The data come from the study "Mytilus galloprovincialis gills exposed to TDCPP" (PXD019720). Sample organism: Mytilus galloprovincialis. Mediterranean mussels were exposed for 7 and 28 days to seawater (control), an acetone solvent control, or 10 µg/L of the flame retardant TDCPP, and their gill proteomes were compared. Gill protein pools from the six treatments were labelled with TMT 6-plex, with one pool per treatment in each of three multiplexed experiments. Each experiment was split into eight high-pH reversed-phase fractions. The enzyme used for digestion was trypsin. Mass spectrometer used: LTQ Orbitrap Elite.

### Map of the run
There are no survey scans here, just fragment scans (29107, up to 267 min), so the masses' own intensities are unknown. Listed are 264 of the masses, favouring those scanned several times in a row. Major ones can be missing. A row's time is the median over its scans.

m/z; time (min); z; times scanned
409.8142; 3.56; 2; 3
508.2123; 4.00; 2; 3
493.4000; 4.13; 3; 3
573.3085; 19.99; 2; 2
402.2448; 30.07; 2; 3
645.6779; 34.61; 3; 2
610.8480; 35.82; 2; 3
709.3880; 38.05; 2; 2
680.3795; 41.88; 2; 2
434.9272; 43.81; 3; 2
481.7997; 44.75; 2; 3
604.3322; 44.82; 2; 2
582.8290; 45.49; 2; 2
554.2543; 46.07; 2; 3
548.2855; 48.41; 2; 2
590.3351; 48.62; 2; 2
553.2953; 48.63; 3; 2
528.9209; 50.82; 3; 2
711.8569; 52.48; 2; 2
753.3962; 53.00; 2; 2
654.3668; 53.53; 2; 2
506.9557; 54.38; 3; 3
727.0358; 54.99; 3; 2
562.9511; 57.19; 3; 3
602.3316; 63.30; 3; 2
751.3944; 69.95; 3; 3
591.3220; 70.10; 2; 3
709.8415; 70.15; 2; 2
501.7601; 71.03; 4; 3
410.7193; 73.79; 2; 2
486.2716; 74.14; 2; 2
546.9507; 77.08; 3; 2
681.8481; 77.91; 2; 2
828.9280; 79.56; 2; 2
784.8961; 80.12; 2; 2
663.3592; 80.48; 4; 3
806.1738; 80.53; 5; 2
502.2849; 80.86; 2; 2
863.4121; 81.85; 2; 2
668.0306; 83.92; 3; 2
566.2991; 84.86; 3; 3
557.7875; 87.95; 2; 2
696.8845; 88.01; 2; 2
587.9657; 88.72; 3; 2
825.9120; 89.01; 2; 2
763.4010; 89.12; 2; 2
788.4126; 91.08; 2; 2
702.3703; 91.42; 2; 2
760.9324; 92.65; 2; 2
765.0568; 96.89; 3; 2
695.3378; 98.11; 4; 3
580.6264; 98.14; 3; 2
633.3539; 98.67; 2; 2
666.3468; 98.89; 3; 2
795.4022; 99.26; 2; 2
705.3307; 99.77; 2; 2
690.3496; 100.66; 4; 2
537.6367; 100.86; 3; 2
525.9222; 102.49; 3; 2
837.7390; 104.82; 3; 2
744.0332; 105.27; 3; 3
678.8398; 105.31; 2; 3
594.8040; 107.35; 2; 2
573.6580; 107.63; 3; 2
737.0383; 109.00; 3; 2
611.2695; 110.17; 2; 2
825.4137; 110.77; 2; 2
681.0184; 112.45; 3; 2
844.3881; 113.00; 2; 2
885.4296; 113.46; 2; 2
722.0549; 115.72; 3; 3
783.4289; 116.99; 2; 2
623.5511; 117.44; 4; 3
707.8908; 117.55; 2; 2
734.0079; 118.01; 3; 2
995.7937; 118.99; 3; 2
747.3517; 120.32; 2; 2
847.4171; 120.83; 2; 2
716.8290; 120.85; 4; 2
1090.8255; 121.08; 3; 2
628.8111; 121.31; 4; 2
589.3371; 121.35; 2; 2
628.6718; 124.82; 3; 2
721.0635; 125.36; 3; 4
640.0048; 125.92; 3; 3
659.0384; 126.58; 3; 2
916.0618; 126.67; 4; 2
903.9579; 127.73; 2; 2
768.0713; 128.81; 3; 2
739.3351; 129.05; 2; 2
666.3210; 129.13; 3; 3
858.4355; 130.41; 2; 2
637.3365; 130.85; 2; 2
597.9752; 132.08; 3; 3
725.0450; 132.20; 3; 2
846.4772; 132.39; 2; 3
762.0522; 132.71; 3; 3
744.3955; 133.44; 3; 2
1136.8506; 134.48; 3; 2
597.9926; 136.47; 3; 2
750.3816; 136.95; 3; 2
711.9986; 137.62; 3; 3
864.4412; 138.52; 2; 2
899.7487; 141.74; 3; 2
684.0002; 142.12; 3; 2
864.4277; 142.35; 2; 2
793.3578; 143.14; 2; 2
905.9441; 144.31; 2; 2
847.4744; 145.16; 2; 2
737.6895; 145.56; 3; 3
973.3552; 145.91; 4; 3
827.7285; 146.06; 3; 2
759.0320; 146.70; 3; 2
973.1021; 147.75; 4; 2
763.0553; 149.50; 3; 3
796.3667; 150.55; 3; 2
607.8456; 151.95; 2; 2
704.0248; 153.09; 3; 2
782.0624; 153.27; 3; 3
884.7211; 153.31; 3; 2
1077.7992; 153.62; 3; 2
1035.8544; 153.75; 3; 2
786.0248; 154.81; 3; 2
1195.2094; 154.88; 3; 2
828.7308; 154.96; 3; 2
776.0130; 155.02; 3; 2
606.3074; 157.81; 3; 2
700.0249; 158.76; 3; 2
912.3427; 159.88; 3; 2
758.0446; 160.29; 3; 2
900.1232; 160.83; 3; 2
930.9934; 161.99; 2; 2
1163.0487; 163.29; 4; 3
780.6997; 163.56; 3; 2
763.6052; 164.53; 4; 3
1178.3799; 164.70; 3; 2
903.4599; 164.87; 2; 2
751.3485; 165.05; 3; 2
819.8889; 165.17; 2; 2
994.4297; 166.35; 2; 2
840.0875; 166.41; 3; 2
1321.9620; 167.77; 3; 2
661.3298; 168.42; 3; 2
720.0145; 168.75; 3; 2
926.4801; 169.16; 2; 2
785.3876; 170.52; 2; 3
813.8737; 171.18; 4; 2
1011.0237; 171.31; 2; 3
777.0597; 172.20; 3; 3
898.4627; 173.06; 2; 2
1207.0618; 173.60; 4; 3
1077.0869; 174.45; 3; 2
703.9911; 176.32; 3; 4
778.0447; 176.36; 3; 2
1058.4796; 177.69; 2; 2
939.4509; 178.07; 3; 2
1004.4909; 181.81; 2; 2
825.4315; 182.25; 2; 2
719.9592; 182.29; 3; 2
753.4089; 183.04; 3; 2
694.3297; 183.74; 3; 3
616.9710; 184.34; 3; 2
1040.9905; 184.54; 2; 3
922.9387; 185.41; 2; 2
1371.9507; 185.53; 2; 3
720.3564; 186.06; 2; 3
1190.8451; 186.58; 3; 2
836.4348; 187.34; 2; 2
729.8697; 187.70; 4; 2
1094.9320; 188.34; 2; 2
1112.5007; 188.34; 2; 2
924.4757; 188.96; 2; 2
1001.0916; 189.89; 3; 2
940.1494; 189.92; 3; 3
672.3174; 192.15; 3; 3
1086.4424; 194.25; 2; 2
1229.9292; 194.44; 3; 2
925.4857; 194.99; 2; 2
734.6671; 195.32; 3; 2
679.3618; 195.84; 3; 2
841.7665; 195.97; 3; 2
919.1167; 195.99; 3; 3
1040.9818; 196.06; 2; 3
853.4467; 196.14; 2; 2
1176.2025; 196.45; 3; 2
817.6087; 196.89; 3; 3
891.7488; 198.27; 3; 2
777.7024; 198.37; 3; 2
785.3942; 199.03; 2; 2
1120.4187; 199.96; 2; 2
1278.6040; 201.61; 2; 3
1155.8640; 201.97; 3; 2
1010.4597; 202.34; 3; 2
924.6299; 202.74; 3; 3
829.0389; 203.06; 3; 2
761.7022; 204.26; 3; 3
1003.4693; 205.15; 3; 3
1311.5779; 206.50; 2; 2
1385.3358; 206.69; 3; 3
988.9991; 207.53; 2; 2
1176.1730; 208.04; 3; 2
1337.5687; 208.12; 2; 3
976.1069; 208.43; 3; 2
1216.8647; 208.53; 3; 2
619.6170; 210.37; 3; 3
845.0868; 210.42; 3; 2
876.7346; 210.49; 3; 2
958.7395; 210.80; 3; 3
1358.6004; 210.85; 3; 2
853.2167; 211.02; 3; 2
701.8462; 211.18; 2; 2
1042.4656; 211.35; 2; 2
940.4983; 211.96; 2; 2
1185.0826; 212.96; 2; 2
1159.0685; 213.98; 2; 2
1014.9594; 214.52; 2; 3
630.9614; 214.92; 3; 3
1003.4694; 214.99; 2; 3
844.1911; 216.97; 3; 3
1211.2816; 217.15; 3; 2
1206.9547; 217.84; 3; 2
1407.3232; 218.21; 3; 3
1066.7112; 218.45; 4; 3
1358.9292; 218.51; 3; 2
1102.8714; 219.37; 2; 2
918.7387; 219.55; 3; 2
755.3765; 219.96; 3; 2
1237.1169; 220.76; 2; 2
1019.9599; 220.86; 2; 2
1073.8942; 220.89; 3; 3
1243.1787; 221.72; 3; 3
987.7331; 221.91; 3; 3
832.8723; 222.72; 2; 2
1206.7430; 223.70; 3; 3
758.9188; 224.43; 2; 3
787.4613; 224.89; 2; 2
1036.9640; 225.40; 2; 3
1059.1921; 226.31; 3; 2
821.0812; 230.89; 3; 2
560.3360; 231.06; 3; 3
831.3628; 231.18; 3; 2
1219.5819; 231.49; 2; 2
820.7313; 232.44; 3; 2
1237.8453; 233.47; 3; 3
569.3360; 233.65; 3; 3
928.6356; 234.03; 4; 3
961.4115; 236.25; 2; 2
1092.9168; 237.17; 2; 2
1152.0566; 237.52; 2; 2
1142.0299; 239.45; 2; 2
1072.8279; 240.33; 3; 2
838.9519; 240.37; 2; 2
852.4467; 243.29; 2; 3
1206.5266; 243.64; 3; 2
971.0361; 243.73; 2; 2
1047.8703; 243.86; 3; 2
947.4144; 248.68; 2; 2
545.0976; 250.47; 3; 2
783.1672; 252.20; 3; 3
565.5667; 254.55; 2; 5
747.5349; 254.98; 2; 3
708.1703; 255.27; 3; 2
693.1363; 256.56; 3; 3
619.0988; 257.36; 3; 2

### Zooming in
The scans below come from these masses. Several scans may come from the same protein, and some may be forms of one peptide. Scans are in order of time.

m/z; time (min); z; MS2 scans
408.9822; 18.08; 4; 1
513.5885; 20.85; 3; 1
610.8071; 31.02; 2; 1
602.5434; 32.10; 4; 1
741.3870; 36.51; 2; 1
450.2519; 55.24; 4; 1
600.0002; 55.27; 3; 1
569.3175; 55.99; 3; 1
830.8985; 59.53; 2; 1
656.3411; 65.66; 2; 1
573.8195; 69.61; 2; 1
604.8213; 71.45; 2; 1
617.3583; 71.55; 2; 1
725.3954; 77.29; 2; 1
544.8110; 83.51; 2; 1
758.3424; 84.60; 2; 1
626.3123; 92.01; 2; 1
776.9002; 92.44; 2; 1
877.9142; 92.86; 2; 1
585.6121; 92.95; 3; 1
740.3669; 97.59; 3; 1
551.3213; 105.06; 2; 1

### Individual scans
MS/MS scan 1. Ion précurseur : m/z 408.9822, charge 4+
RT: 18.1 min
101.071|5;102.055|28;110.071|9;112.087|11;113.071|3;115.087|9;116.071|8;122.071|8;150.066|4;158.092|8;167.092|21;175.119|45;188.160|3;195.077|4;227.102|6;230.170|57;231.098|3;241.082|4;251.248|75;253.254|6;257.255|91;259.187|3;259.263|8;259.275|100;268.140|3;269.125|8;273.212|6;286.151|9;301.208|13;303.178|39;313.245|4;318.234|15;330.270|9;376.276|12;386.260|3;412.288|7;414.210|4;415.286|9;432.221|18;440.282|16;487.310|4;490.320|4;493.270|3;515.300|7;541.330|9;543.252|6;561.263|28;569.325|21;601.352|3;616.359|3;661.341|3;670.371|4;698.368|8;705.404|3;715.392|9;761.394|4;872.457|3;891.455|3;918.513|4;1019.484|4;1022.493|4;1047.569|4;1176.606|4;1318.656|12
Sequences that fit: {"(tmt)-AREEK(tmt)EEQR": "99%"}
Annotation: 230.170 is cleaved tag; 175.119 is y1+; 303.178 is y2+; 561.263 is y4+; 102.055 is imm. E; 569.325 is b3-NH3+; 432.221 is y3+; 440.282 is b2-NH3+; 301.208 is b1+; 112.087 is imm. R-NH3; 715.392 is b4+; 286.151 is y2-NH3+; 158.092 is y1-NH3+; 698.368 is b4-NH3+; 543.252 is y4-H2O+; 273.212 is a1+; 101.071 is imm. Q; 918.513 is y5+; 1047.569 is y6+; 1176.606 is y7+; 414.210 is y3-H2O+; 601.352 is b6++

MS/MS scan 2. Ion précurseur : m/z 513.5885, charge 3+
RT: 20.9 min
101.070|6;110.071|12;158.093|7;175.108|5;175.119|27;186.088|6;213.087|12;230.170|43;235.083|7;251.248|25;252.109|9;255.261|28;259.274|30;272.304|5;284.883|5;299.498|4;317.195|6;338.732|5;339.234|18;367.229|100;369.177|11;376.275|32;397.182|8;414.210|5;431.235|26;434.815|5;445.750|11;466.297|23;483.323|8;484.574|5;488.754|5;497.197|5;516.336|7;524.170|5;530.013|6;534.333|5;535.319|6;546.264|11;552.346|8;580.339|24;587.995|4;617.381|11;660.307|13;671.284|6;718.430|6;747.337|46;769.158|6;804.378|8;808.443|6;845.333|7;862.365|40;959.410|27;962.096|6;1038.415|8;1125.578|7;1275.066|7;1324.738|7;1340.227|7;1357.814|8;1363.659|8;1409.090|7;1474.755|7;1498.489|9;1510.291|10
Sequences that fit: {"(tmt)-HVNPDSNDNAAR": "99%"}
Annotation: 367.229 is b1+; 747.337 is y7+; 230.170 is cleaved tag; 862.365 is y8+; 959.410 is y9+; 175.119 is y1+; 431.235 is y4+; 580.339 is b3+; 466.297 is b2+; 339.234 is a1+; 660.307 is y6+; 213.087 is PD internal; 110.071 is imm. H; 546.264 is y5+; 552.346 is a3+; 845.333 is y8-NH3+; 158.093 is y1-NH3+; 317.195 is y3+; 186.088 is NA internal; 414.210 is y4-NH3+

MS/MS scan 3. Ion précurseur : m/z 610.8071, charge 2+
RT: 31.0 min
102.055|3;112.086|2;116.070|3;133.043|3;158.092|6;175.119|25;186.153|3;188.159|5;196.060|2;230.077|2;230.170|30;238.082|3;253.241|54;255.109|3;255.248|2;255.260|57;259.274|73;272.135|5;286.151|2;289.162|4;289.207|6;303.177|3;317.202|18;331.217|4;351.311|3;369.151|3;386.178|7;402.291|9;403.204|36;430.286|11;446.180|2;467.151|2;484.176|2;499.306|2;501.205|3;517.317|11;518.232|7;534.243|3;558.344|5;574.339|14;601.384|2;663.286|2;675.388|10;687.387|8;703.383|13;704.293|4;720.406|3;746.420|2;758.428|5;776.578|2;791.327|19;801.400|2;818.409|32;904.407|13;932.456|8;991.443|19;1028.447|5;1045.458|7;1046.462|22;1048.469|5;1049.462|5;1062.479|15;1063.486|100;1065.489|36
Sequences that fit: {"(tmt)-SISGEDNNR": "99%"}
Annotation: 403.204 is y3+; 818.409 is b6+; 230.170 is cleaved tag; 175.119 is y1+; 791.327 is y7+; 317.202 is b1+; 574.339 is b4+; 703.383 is b5+; 904.407 is y8+; 517.317 is b3+; 430.286 is b2+; 675.388 is a5+; 402.291 is a2+; 932.456 is b7+; 518.232 is y4+; 386.178 is y3-NH3+; 289.207 is a1+; 158.092 is y1-NH3+; 272.135 is y2-NH3+; 704.293 is y6+; 289.162 is y2+; 501.205 is y4-NH3+; 102.055 is imm. E; 112.086 is imm. R-NH3; 499.306 is b3-H2O+
Further peaks fit a co-eluting peptide: (tmt)-TVQEAC(cam)QR, 2+, precursor 610.82. Ions: 303.177 is y2+; 534.243 is y4+; 558.344 is b3+; 663.286 is y5+; 687.387 is b4+; 758.428 is b5+

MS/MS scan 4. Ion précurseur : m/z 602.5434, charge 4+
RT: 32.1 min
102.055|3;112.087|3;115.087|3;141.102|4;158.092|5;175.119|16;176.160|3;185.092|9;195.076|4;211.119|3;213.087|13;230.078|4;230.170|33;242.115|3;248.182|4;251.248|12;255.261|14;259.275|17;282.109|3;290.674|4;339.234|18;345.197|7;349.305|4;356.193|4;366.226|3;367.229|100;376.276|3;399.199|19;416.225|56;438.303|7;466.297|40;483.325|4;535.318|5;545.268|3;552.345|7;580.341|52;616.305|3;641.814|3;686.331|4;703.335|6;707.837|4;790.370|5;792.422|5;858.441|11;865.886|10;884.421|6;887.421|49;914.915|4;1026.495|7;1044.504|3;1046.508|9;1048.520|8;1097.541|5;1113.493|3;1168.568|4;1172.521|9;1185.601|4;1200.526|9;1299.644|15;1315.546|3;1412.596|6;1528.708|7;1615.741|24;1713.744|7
Relative to scan 2, the neutral mass is about 868.40 Da heavier. Shared peaks include that scan's b1+, b2+, b3+ and y1+. Shifted by that mass: scan 2's y3+ to 1185.601 (y12+ here), y4+ to 1299.644 (y13+ here), y6+ to 1528.708 (y15+ here), y7+ to 1615.741 (y16+ here).
Sequences that fit: {"(tmt)-HVNPDSNDNAARPSSAEPGSR": "99%"}
Annotation: 367.229 is b1+; 416.225 is y4+; 580.341 is b3+; 887.421 is y9+; 466.297 is b2+; 230.170 is cleaved tag; 1615.741 is y16+; 399.199 is y4-NH3+; 339.234 is a1+; 175.119 is y1+; 1299.644 is y13+; 213.087 is PD internal; 865.886 is y17++; 185.092 is PS internal; 552.345 is a3+; 1026.495 is y10-NH3+; 438.303 is a2+; 1528.708 is y15+; 1713.744 is y17-NH3+; 703.335 is y7+; 792.422 is b5+; 1097.541 is y11-NH3+; 158.092 is y1-NH3+; 790.370 is y8+; 1185.601 is y12+; 707.837 is y14++; 1168.568 is y12-NH3+; 290.674 is b3++; 230.078 is ND internal; 102.055 is imm. E; 112.087 is imm. R-NH3; 242.115 is PGS internal; 616.305 is y6+; 641.814 is y13-NH3++; 545.268 is y5+

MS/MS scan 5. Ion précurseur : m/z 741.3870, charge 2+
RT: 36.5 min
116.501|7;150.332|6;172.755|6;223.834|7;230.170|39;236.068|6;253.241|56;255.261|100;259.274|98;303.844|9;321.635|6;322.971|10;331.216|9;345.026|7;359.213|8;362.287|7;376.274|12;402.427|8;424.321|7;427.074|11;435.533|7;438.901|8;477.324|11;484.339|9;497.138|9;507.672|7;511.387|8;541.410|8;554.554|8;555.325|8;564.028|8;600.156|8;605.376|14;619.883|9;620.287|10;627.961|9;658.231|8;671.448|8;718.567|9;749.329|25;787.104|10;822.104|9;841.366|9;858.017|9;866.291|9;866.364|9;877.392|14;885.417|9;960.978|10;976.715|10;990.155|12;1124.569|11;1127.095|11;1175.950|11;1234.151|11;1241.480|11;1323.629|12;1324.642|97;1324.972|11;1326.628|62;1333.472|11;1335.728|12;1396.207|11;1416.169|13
Sequences that fit: {"(tmt)-ETC(cam)EQQTK(tmt)": "90%"}
Annotation: 230.170 is cleaved tag; 749.329 is b4+; 605.376 is y3+; 877.392 is b5+; 376.274 is y1+; 477.324 is y2+; 620.287 is b3+; 331.216 is a1+; 359.213 is b1+

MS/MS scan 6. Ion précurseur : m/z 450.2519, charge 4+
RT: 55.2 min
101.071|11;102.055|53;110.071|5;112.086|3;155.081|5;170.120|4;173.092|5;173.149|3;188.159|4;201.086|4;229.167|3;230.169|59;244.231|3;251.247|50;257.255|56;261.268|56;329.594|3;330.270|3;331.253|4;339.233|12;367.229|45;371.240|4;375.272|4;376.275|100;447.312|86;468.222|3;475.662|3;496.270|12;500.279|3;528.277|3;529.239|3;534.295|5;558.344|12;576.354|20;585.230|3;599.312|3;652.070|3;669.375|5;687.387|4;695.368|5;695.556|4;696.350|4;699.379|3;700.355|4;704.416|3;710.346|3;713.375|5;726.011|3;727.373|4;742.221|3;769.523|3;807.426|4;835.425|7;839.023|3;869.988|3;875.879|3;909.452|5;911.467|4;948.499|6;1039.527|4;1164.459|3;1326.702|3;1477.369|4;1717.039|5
Sequences that fit: {"(tmt)-HEAERLEQEAK(tmt)": "99%"}
Annotation: 376.275 is y1+; 447.312 is y2+; 230.169 is cleaved tag; 102.055 is imm. E; 367.229 is b1+; 576.354 is y3+; 558.344 is y3-H2O+; 339.233 is a1+; 496.270 is b2+; 101.071 is imm. Q; 835.425 is b5-NH3+; 948.499 is b6-NH3+; 173.092 is EA-CO internal; 110.071 is imm. H; 687.387 is y4-NH3+; 696.350 is b4+; 201.086 is EA internal; 704.416 is y4+; 112.086 is imm. R-NH3; 528.277 is ERLE internal

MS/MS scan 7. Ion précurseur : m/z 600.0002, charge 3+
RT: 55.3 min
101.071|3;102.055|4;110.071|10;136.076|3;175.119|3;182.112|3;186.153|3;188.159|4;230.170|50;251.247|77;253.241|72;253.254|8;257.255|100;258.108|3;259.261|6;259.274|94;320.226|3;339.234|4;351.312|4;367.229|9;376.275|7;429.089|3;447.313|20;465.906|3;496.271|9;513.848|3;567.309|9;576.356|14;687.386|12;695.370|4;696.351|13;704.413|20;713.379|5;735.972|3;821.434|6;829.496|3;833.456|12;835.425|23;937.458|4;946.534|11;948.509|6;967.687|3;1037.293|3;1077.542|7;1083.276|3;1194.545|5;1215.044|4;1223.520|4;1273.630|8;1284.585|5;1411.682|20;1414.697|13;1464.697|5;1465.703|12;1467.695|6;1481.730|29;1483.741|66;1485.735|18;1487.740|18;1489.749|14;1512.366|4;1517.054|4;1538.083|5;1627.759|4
Same neutral mass as scan 6, in a different charge state and at about the same time. Recurring here: scan 6's b1+, b2+, b4+, y1+, y2+, y3+ and y4+.
Sequences that fit: {"(tmt)-HEAERLEQEAK(tmt)": "99%"}
Annotation: 230.170 is cleaved tag; 835.425 is b5-NH3+; 704.413 is y4+; 447.313 is y2+; 576.356 is y3+; 696.351 is b4+; 833.456 is y5+; 687.386 is y4-NH3+; 946.534 is y6+; 110.071 is imm. H; 367.229 is b1+; 567.309 is b3+; 496.271 is b2+; 376.275 is y1+; 948.509 is b6-NH3+; 102.055 is imm. E; 339.234 is a1+; 101.071 is imm. Q

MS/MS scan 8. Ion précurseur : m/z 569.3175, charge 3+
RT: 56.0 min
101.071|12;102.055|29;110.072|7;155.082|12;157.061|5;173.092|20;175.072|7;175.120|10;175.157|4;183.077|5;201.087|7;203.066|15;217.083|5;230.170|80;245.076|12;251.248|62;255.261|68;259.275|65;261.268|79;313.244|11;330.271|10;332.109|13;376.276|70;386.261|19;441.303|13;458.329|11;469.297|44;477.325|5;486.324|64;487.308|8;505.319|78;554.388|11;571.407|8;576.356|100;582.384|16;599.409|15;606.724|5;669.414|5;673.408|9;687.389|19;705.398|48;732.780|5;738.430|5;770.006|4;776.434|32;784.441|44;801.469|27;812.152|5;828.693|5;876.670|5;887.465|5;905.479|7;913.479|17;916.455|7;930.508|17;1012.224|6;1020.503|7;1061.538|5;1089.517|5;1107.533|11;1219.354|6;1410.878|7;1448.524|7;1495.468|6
Sequences that fit: {"QK(tmt)ISDEAEAEK(tmt)": "99%"}
Annotation: 576.356 is y3+; 230.170 is cleaved tag; 505.319 is y2+; 376.276 is y1+; 486.324 is b2+; 705.398 is y4+; 784.441 is b5-NH3+; 469.297 is b2-NH3+; 776.434 is y5+; 102.055 is imm. E; 801.469 is b5+; 173.092 is EA-CO internal; 687.389 is y4-H2O+; 930.508 is b6+; 913.479 is b6-NH3+; 582.384 is b3-NH3+; 599.409 is b3+; 203.066 is SD internal; 332.109 is SDE internal; 101.071 is a1+; 245.076 is DE internal; 458.329 is a2+; 1107.533 is y8+; 673.408 is K(tmt)ISD internal; 571.407 is a3+; 487.308 is y2-H2O+; 175.072 is SD-CO internal; 1020.503 is y7+; 905.479 is y6+; 201.087 is EA internal; 183.077 is EA-H2O internal; 217.083 is DE-CO internal; 669.414 is b4-NH3+; 1089.517 is y8-H2O+; 887.465 is y6-H2O+

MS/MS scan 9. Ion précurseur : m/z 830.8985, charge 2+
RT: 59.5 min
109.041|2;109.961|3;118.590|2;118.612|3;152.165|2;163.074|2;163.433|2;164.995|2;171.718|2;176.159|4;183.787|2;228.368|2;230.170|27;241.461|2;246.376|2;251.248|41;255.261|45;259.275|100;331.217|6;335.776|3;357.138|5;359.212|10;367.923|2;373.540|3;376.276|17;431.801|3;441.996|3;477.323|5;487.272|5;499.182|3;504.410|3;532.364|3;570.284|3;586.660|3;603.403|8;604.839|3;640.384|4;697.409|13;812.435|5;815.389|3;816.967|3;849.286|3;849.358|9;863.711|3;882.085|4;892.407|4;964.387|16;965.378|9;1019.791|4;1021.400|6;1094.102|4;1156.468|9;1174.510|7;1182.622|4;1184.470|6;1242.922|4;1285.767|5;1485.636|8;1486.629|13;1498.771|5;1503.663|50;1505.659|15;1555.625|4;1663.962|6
Sequences that fit: {"(tmt)-EQSC(cam)DDGYTK(tmt)": "99%"}
Annotation: 230.170 is cleaved tag; 376.276 is y1+; 964.387 is b6+; 697.409 is y4+; 359.212 is b1+; 849.358 is b5+; 1021.400 is b7+; 1184.470 is b8+; 331.217 is a1+; 487.272 is b2+; 812.435 is y5+; 477.323 is y2+; 640.384 is y3+

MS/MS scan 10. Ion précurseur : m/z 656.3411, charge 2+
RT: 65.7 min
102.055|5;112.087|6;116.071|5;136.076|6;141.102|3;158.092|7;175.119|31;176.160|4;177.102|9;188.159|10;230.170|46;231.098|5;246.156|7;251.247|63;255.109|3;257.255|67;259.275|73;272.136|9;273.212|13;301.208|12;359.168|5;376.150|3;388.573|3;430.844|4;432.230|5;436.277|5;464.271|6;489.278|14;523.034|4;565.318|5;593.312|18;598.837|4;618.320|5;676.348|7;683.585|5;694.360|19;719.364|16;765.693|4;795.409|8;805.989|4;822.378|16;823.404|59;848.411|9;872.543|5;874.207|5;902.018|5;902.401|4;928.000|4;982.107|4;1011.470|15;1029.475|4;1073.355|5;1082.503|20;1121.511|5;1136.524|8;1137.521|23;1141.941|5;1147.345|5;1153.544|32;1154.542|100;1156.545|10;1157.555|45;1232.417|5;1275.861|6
Sequences that fit: {"(tmt)-AYETEISNR": "99%"}
Annotation: 823.404 is b5+; 230.170 is cleaved tag; 175.119 is y1+; 694.360 is b4+; 593.312 is b3+; 719.364 is y6+; 1011.470 is y8+; 489.278 is y4+; 273.212 is a1+; 301.208 is b1+; 848.411 is y7+; 272.136 is y2-NH3+; 795.409 is a5+; 158.092 is y1-NH3+; 676.348 is b4-H2O+; 136.076 is imm. Y; 464.271 is b2+; 112.087 is imm. R-NH3; 436.277 is a2+; 618.320 is y5+; 102.055 is imm. E; 565.318 is a3+; 359.168 is y3-NH3+

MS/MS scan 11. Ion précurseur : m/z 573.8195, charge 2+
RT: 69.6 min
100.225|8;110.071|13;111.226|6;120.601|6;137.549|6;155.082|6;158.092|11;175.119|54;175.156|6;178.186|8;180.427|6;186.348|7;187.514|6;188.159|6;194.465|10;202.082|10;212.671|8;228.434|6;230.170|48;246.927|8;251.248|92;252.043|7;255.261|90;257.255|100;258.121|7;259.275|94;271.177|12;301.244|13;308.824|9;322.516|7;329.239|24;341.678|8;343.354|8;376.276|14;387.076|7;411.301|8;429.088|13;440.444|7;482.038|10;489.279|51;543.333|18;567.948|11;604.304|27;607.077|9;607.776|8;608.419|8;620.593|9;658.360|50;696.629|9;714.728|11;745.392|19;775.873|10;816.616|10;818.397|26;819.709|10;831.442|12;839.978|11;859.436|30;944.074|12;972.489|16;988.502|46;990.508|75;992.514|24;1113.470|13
Sequences that fit: {"(tmt)-VVDDSNLR": "99%"}
Annotation: 175.119 is y1+; 489.279 is y4+; 658.360 is b4+; 230.170 is cleaved tag; 859.436 is b6+; 604.304 is y5+; 818.397 is y7+; 329.239 is b1+; 745.392 is b5+; 543.333 is b3+; 301.244 is a1+; 271.177 is y2-NH3+; 831.442 is a6+; 158.092 is y1-NH3+

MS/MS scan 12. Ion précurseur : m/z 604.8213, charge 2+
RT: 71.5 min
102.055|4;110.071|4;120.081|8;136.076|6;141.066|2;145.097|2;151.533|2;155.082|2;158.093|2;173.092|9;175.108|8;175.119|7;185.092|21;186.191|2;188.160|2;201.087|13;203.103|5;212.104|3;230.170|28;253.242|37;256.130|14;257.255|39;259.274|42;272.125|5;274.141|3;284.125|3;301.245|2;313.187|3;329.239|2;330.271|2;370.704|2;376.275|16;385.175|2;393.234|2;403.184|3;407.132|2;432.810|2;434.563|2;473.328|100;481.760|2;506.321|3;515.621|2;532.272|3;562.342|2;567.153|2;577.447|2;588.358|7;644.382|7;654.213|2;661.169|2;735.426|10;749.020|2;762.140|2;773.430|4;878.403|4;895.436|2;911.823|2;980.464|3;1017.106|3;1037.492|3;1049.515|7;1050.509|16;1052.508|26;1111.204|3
Sequences that fit: {"TTAEAFDPK(tmt)": "99%"}
Annotation: 473.328 is y2+; 230.170 is cleaved tag; 185.092 is b2-H2O+; 376.275 is y1+; 256.130 is b3-H2O+; 735.426 is y4+; 120.081 is imm. F; 175.108 is a2+; 588.358 is y3+; 203.103 is b2+; 272.125 is AEA internal; 102.055 is imm. E; 274.141 is b3+; 403.184 is b4+; 385.175 is b4-H2O+

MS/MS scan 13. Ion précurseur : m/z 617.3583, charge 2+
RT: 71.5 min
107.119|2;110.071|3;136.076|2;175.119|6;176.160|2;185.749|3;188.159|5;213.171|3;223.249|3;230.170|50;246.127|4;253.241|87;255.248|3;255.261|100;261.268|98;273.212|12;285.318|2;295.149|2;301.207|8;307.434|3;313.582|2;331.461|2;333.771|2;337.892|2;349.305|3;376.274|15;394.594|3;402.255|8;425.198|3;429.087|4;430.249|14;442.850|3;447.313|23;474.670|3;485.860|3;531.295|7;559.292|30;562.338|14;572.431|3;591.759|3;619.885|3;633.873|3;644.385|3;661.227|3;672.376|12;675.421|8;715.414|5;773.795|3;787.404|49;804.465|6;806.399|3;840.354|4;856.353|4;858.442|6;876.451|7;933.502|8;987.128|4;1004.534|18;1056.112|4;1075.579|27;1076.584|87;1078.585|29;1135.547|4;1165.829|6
Sequences that fit: {"(tmt)-AEEIDAK(tmt)": "99%"}
Annotation: 230.170 is cleaved tag; 787.404 is b5+; 559.292 is b3+; 447.313 is y2+; 376.274 is y1+; 562.338 is y3+; 430.249 is b2+; 273.212 is a1+; 672.376 is b4+; 933.502 is y6+; 402.255 is a2+; 675.421 is y4+; 301.207 is b1+; 531.295 is a3+; 858.442 is b6+; 804.465 is y5+; 644.385 is a4+

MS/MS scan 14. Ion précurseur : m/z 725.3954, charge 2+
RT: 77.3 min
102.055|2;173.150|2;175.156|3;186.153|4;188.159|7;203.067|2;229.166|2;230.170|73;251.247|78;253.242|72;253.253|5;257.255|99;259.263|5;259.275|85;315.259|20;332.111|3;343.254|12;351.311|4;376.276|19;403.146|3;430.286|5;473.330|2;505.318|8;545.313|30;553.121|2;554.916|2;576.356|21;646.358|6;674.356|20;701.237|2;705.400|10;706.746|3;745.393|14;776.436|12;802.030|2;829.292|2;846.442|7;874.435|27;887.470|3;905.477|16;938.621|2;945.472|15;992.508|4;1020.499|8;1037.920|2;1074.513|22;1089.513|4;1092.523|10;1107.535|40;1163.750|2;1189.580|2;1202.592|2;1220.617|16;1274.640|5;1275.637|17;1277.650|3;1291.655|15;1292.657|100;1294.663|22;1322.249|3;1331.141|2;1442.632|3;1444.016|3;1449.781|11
Against scan 8, this peptide measures about 256.15 Da lighter. The peaks in common include that scan's y1+, y2+, y3+, y4+, y5+, y6+, y7+ and y8+. Moved by the same mass: scan 8's b3+ to 343.254 (b1+ here), b5+ to 545.313 (b3+ here), b6+ to 674.356 (b4+ here).
Sequences that fit: {"(tmt)-ISDEAEAEK(tmt)": "99%"}
Annotation: 230.170 is cleaved tag; 1107.535 is y8+; 545.313 is b3+; 874.435 is b6+; 1074.513 is b8+; 576.356 is y3+; 674.356 is b4+; 315.259 is a1+; 376.276 is y1+; 905.477 is y6+; 945.472 is b7+; 745.393 is b5+; 776.436 is y5+; 343.254 is b1+; 1449.781 is p+; 705.400 is y4+; 1020.499 is y7+; 505.318 is y2+; 846.442 is a6+; 646.358 is a4+; 430.286 is b2+; 887.470 is y6-H2O+; 403.146 is SDEA internal; 332.111 is SDE internal; 102.055 is imm. E

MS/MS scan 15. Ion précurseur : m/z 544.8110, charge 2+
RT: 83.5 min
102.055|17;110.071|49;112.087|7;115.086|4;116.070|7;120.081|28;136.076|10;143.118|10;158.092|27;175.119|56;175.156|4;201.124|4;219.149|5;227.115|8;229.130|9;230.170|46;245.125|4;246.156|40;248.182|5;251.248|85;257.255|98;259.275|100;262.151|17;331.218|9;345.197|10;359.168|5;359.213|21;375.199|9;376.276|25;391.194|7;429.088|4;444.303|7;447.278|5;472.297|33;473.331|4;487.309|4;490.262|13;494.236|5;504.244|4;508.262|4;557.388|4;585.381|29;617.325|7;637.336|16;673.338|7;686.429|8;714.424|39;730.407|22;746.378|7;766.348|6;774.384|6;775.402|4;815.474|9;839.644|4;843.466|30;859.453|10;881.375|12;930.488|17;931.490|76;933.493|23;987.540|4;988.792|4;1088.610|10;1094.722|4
Sequences that fit: {"(tmt)-ELLEEAR": "98%"}
Annotation: 175.119 is y1+; 230.170 is cleaved tag; 246.156 is y2+; 714.424 is b4+; 472.297 is b2+; 843.466 is b5+; 585.381 is b3+; 158.092 is y1-NH3+; 730.407 is y6+; 359.213 is b1+; 102.055 is imm. E; 1088.610 is p+; 375.199 is y3+; 815.474 is a5+; 331.218 is a1+; 229.130 is y2-NH3+; 686.429 is a4+; 444.303 is a2+; 617.325 is y5+; 112.087 is imm. R-NH3; 504.244 is y4+; 557.388 is a3+

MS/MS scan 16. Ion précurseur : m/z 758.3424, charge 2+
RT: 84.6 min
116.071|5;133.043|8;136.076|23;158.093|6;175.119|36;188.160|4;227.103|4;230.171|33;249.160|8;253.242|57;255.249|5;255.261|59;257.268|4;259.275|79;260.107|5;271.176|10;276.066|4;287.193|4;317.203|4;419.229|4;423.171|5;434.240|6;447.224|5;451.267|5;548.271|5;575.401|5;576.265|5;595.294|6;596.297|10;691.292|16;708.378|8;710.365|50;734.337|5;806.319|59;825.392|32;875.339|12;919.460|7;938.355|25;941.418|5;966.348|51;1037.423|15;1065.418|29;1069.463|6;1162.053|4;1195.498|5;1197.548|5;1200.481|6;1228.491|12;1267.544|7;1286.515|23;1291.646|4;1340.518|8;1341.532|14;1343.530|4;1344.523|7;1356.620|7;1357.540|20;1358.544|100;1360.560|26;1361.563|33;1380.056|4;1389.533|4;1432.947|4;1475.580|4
Sequences that fit: {"(tmt)-GC(cam)EDDC(cam)VYLR": "99%"}
Annotation: 806.319 is b5+; 966.348 is b6+; 710.365 is y5+; 175.119 is y1+; 230.171 is cleaved tag; 825.392 is y6+; 1065.418 is b7+; 938.355 is a6+; 136.076 is imm. Y; 691.292 is b4+; 1037.423 is a7+; 1228.491 is b8+; 271.176 is y2-NH3+; 133.043 is imm. C(cam); 1069.463 is y8+; 434.240 is y3-NH3+; 1200.481 is a8+; 158.093 is y1-NH3+; 548.271 is a3+; 447.224 is b2+; 423.171 is C(cam)VY internal; 576.265 is b3+; 451.267 is y3+; 419.229 is a2+; 287.193 is b1+

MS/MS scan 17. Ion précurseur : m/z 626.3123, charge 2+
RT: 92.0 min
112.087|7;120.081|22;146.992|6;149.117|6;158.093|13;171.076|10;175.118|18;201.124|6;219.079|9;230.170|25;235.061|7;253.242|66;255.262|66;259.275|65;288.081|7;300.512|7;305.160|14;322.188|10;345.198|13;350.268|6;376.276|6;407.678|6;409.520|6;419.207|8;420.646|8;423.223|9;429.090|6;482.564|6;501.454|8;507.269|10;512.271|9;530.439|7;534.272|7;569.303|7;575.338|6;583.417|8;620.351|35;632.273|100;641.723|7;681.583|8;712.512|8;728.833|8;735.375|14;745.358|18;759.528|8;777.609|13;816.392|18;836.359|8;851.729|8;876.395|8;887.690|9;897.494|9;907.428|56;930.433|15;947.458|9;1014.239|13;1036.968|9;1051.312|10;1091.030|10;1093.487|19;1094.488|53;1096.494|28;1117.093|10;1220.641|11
Sequences that fit: {"(tmt)-DGDDIANFR": "99%"}
Annotation: 632.273 is b4+; 907.428 is y8+; 620.351 is y5+; 230.170 is cleaved tag; 120.081 is imm. F; 175.118 is y1+; 816.392 is b6+; 745.358 is b5+; 930.433 is b7+; 735.375 is y6+; 305.160 is y2-NH3+; 345.198 is b1+; 158.093 is y1-NH3+; 507.269 is y4+; 322.188 is y2+; 419.207 is y3-NH3+; 112.087 is imm. R-NH3; 288.081 is GDD internal

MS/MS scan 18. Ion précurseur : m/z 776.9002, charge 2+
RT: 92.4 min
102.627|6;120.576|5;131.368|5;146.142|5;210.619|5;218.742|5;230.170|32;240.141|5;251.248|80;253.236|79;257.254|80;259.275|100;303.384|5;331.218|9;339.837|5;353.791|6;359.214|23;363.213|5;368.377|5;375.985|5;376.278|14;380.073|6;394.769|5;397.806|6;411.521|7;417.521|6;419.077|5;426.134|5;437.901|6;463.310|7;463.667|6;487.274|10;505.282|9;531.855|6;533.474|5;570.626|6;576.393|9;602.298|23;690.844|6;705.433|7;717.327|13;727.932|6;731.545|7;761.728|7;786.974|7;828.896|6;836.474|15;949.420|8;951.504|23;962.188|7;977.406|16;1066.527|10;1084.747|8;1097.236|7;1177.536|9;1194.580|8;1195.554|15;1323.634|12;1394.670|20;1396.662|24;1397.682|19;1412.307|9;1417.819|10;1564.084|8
Sequences that fit: {"(tmt)-EQN(deam)DMELSK(tmt)": "99%"}
Annotation: 230.170 is cleaved tag; 951.504 is y6+; 359.214 is b1+; 602.298 is b3+; 977.406 is b6+; 836.474 is y5+; 376.278 is y1+; 717.327 is b4+; 487.274 is b2+; 1066.527 is y7+; 331.218 is a1+; 576.393 is y3+; 1177.536 is b8+; 1194.580 is y8+; 949.420 is a6+; 705.433 is y4+; 463.310 is y2+

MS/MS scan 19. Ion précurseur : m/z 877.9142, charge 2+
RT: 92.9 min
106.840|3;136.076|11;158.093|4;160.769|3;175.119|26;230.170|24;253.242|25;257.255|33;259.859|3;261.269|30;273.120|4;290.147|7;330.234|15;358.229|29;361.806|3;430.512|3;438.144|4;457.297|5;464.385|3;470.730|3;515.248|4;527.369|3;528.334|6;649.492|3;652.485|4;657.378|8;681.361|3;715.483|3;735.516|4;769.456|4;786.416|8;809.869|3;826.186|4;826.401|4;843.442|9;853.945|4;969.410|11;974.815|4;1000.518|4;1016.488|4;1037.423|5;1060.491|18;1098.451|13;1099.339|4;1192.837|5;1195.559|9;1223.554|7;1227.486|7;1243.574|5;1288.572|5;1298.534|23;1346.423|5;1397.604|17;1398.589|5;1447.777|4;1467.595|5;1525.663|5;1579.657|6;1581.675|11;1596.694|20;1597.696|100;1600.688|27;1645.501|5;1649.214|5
Sequences that fit: {"(tmt)-QVAEEGC(cam)GYLEDR": "99%"}
Annotation: 358.229 is b1+; 175.119 is y1+; 230.170 is cleaved tag; 1298.534 is y11+; 1060.491 is b8+; 1397.604 is y12+; 330.234 is a1+; 1098.451 is y9+; 136.076 is imm. Y; 969.410 is y8+; 1195.559 is a9+; 843.442 is b6+; 657.378 is b4+; 786.416 is b5+; 1227.486 is y10+; 290.147 is y2+; 1223.554 is b9+; 528.334 is b3+; 457.297 is b2+; 273.120 is y2-NH3+; 438.144 is GC(cam)GY internal; 515.248 is y4-NH3+; 158.093 is y1-NH3+

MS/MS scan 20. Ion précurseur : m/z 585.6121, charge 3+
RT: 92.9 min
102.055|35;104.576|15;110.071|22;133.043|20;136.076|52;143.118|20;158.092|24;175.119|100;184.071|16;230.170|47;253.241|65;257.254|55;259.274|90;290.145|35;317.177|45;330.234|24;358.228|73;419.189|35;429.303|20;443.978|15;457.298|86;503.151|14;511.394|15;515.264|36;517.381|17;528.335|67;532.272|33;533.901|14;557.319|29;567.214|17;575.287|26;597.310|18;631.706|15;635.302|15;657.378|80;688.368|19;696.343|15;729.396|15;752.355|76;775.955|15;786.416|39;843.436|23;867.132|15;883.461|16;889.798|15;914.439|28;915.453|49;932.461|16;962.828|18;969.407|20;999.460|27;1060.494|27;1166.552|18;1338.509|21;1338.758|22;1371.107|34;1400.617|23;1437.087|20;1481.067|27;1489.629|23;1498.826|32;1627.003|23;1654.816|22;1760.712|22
Same neutral mass as scan 19, in a different charge state and at about the same time. The peaks in common include that scan's b3+, b4+, b5+, b6+, b8+, y1+, y2+ and y8+.
Sequences that fit: {"(tmt)-QVAEEGC(cam)GYLEDR": "99%"}
Annotation: 175.119 is y1+; 457.298 is b2+; 657.378 is b4+; 752.355 is y6+; 358.228 is b1+; 528.335 is b3+; 136.076 is imm. Y; 230.170 is cleaved tag; 786.416 is b5+; 419.189 is y3+; 290.145 is y2+; 102.055 is imm. E; 532.272 is y4+; 1060.494 is b8+; 330.234 is a1+; 158.092 is y1-NH3+; 843.436 is b6+; 969.407 is y8+; 429.303 is a2+; 133.043 is imm. C(cam)

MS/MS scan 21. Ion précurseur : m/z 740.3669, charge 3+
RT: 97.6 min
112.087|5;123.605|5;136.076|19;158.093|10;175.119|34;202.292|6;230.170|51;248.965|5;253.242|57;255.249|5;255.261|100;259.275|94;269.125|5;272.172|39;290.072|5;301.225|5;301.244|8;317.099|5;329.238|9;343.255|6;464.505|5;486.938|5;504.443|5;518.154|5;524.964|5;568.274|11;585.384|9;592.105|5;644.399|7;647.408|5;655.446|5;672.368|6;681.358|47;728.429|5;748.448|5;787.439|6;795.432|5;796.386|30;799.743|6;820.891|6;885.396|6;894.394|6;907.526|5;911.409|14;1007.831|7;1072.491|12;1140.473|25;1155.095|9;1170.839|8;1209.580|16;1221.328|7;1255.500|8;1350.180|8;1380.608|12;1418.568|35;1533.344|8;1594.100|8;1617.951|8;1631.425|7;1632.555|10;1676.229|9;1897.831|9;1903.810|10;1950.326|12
Sequences that fit: {"(tmt)-VK(tmt)DYDNDDDLYTER": "99%"}
Annotation: 230.170 is cleaved tag; 681.358 is y5+; 1418.568 is y11+; 175.119 is y1+; 796.386 is y6+; 1140.473 is y9+; 136.076 is imm. Y; 911.409 is y7+; 568.274 is y4+; 158.093 is y1-NH3+; 329.238 is b1+; 301.244 is a1+; 1255.500 is y10+; 894.394 is y7-NH3+; 112.087 is imm. R-NH3

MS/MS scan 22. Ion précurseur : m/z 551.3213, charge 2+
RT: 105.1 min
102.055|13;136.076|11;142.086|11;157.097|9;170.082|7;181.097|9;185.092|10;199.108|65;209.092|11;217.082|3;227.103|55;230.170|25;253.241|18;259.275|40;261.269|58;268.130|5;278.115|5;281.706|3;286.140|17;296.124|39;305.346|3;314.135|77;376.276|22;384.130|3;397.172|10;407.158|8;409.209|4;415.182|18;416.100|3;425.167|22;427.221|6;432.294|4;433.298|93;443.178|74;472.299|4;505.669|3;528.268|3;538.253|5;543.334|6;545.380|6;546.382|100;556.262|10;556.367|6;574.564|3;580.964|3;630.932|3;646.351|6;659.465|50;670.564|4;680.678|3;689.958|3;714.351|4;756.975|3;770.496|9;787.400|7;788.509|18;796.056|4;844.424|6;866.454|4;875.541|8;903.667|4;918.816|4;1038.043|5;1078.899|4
Sequences that fit: {"TPDIELGK(tmt)": "65%", "TPDILEGK(tmt)": "10%"}
The order of two neighbouring residues is in doubt.
Annotation for the first candidate: 546.382 is y3+; 433.298 is y2+; 314.135 is b3+; 199.108 is b2+; 296.124 is b3-H2O+; 230.170 is cleaved tag; 376.276 is y1+; 788.509 is y5+; 286.140 is a3+; 102.055 is imm. E; 556.262 is b5+; 181.097 is b2-H2O+; 770.496 is y5-H2O+; 427.221 is b4+; 538.253 is b5-H2O+; 409.209 is b4-H2O+; 528.268 is a5+

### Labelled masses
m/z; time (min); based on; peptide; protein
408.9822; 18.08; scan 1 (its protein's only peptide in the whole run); (tmt)-AREEK(tmt)EEQR; Pre-mRNA-processing factor 40 (A0A8B6FH30) (rests on one peptide)
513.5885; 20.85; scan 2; (tmt)-HVNPDSNDNAAR; Enabled (A0A8B6FUH7)
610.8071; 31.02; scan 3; (tmt)-SISGEDNNR; G8 domain-containing protein (A0A8B6BGH7)
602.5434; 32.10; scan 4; (tmt)-HVNPDSNDNAARPSSAEPGSR; Enabled (A0A8B6FUH7)
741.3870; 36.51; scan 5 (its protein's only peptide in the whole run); (tmt)-ETC(cam)EQQTK(tmt); Mitochondria-eating protein C-terminal domain-containing protein (A0A8B6EGV7) (rests on one peptide)
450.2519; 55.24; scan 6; (tmt)-HEAERLEQEAK(tmt); Major vault protein (A0A8B6C847)
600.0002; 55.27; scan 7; (tmt)-HEAERLEQEAK(tmt); Major vault protein (A0A8B6C847)
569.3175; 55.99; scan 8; QK(tmt)ISDEAEAEK(tmt); Major vault protein (A0A8B6C847)
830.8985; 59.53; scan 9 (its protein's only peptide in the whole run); (tmt)-EQSC(cam)DDGYTK(tmt); Uncharacterized protein (A0A8B6H5D0) (rests on one peptide)
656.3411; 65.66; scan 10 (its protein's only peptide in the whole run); (tmt)-AYETEISNR; WD repeat-containing protein 35 (A0A8B6BT49) (rests on one peptide)
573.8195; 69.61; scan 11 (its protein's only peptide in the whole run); (tmt)-VVDDSNLR; Uncharacterized protein (A0A8B6F6B7) (rests on one peptide)
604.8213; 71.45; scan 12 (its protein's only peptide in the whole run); TTAEAFDPK(tmt); Sulfide:quinone oxidoreductase, mitochondrial (A0A8B6HA03) (rests on one peptide)
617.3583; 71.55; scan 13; (tmt)-AEEIDAK(tmt); V-type H+-transporting ATPase subunit E (A0A8B6C2G0)
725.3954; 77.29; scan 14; (tmt)-ISDEAEAEK(tmt); Major vault protein (A0A8B6C847)
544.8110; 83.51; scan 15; (tmt)-ELLEEAR; V-type H+-transporting ATPase subunit E (A0A8B6C2G0)
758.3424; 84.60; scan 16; (tmt)-GC(cam)EDDC(cam)VYLR; G8 domain-containing protein (A0A8B6BGH7)
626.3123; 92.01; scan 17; (tmt)-DGDDIANFR; G8 domain-containing protein (A0A8B6BGH7)
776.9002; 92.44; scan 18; (tmt)-EQN(deam)DMELSK(tmt); Major vault protein (A0A8B6C847)
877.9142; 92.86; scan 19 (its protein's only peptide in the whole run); (tmt)-QVAEEGC(cam)GYLEDR; Glutamine synthetase (A0A8B6F225) (rests on one peptide)
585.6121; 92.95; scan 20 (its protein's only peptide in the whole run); (tmt)-QVAEEGC(cam)GYLEDR; Glutamine synthetase (A0A8B6F225) (rests on one peptide)
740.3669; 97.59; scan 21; (tmt)-VK(tmt)DYDNDDDLYTER; G8 domain-containing protein (A0A8B6BGH7)
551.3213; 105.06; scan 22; TPDIELGK(tmt) (uncertain); -

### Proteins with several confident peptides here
- Scans 2 and 4: 2 peptides of Enabled (MGAL_10B029525, A0A8B6FUH7). These scans cover residues 287-307 of its 456 residues.
- Scans 3, 16, 17 and 21: 4 peptides of G8 domain-containing protein (MGAL_10B015038, A0A8B6BGH7). These scans cover residues 641-650, 801-823 and 1074-1082 of its 1107 residues.
- Scans 6, 7, 8, 14 and 18: 4 peptides of Major vault protein (MGAL_10B062589, A0A8B6C847). These scans cover residues 666-676, 682-692 and 766-774 of its 858 residues.
- Scans 13 and 15: 2 peptides of V-type H+-transporting ATPase subunit E (MGAL_10B062376, A0A8B6C2G0). These scans cover residues 27-33 and 93-99 of its 226 residues.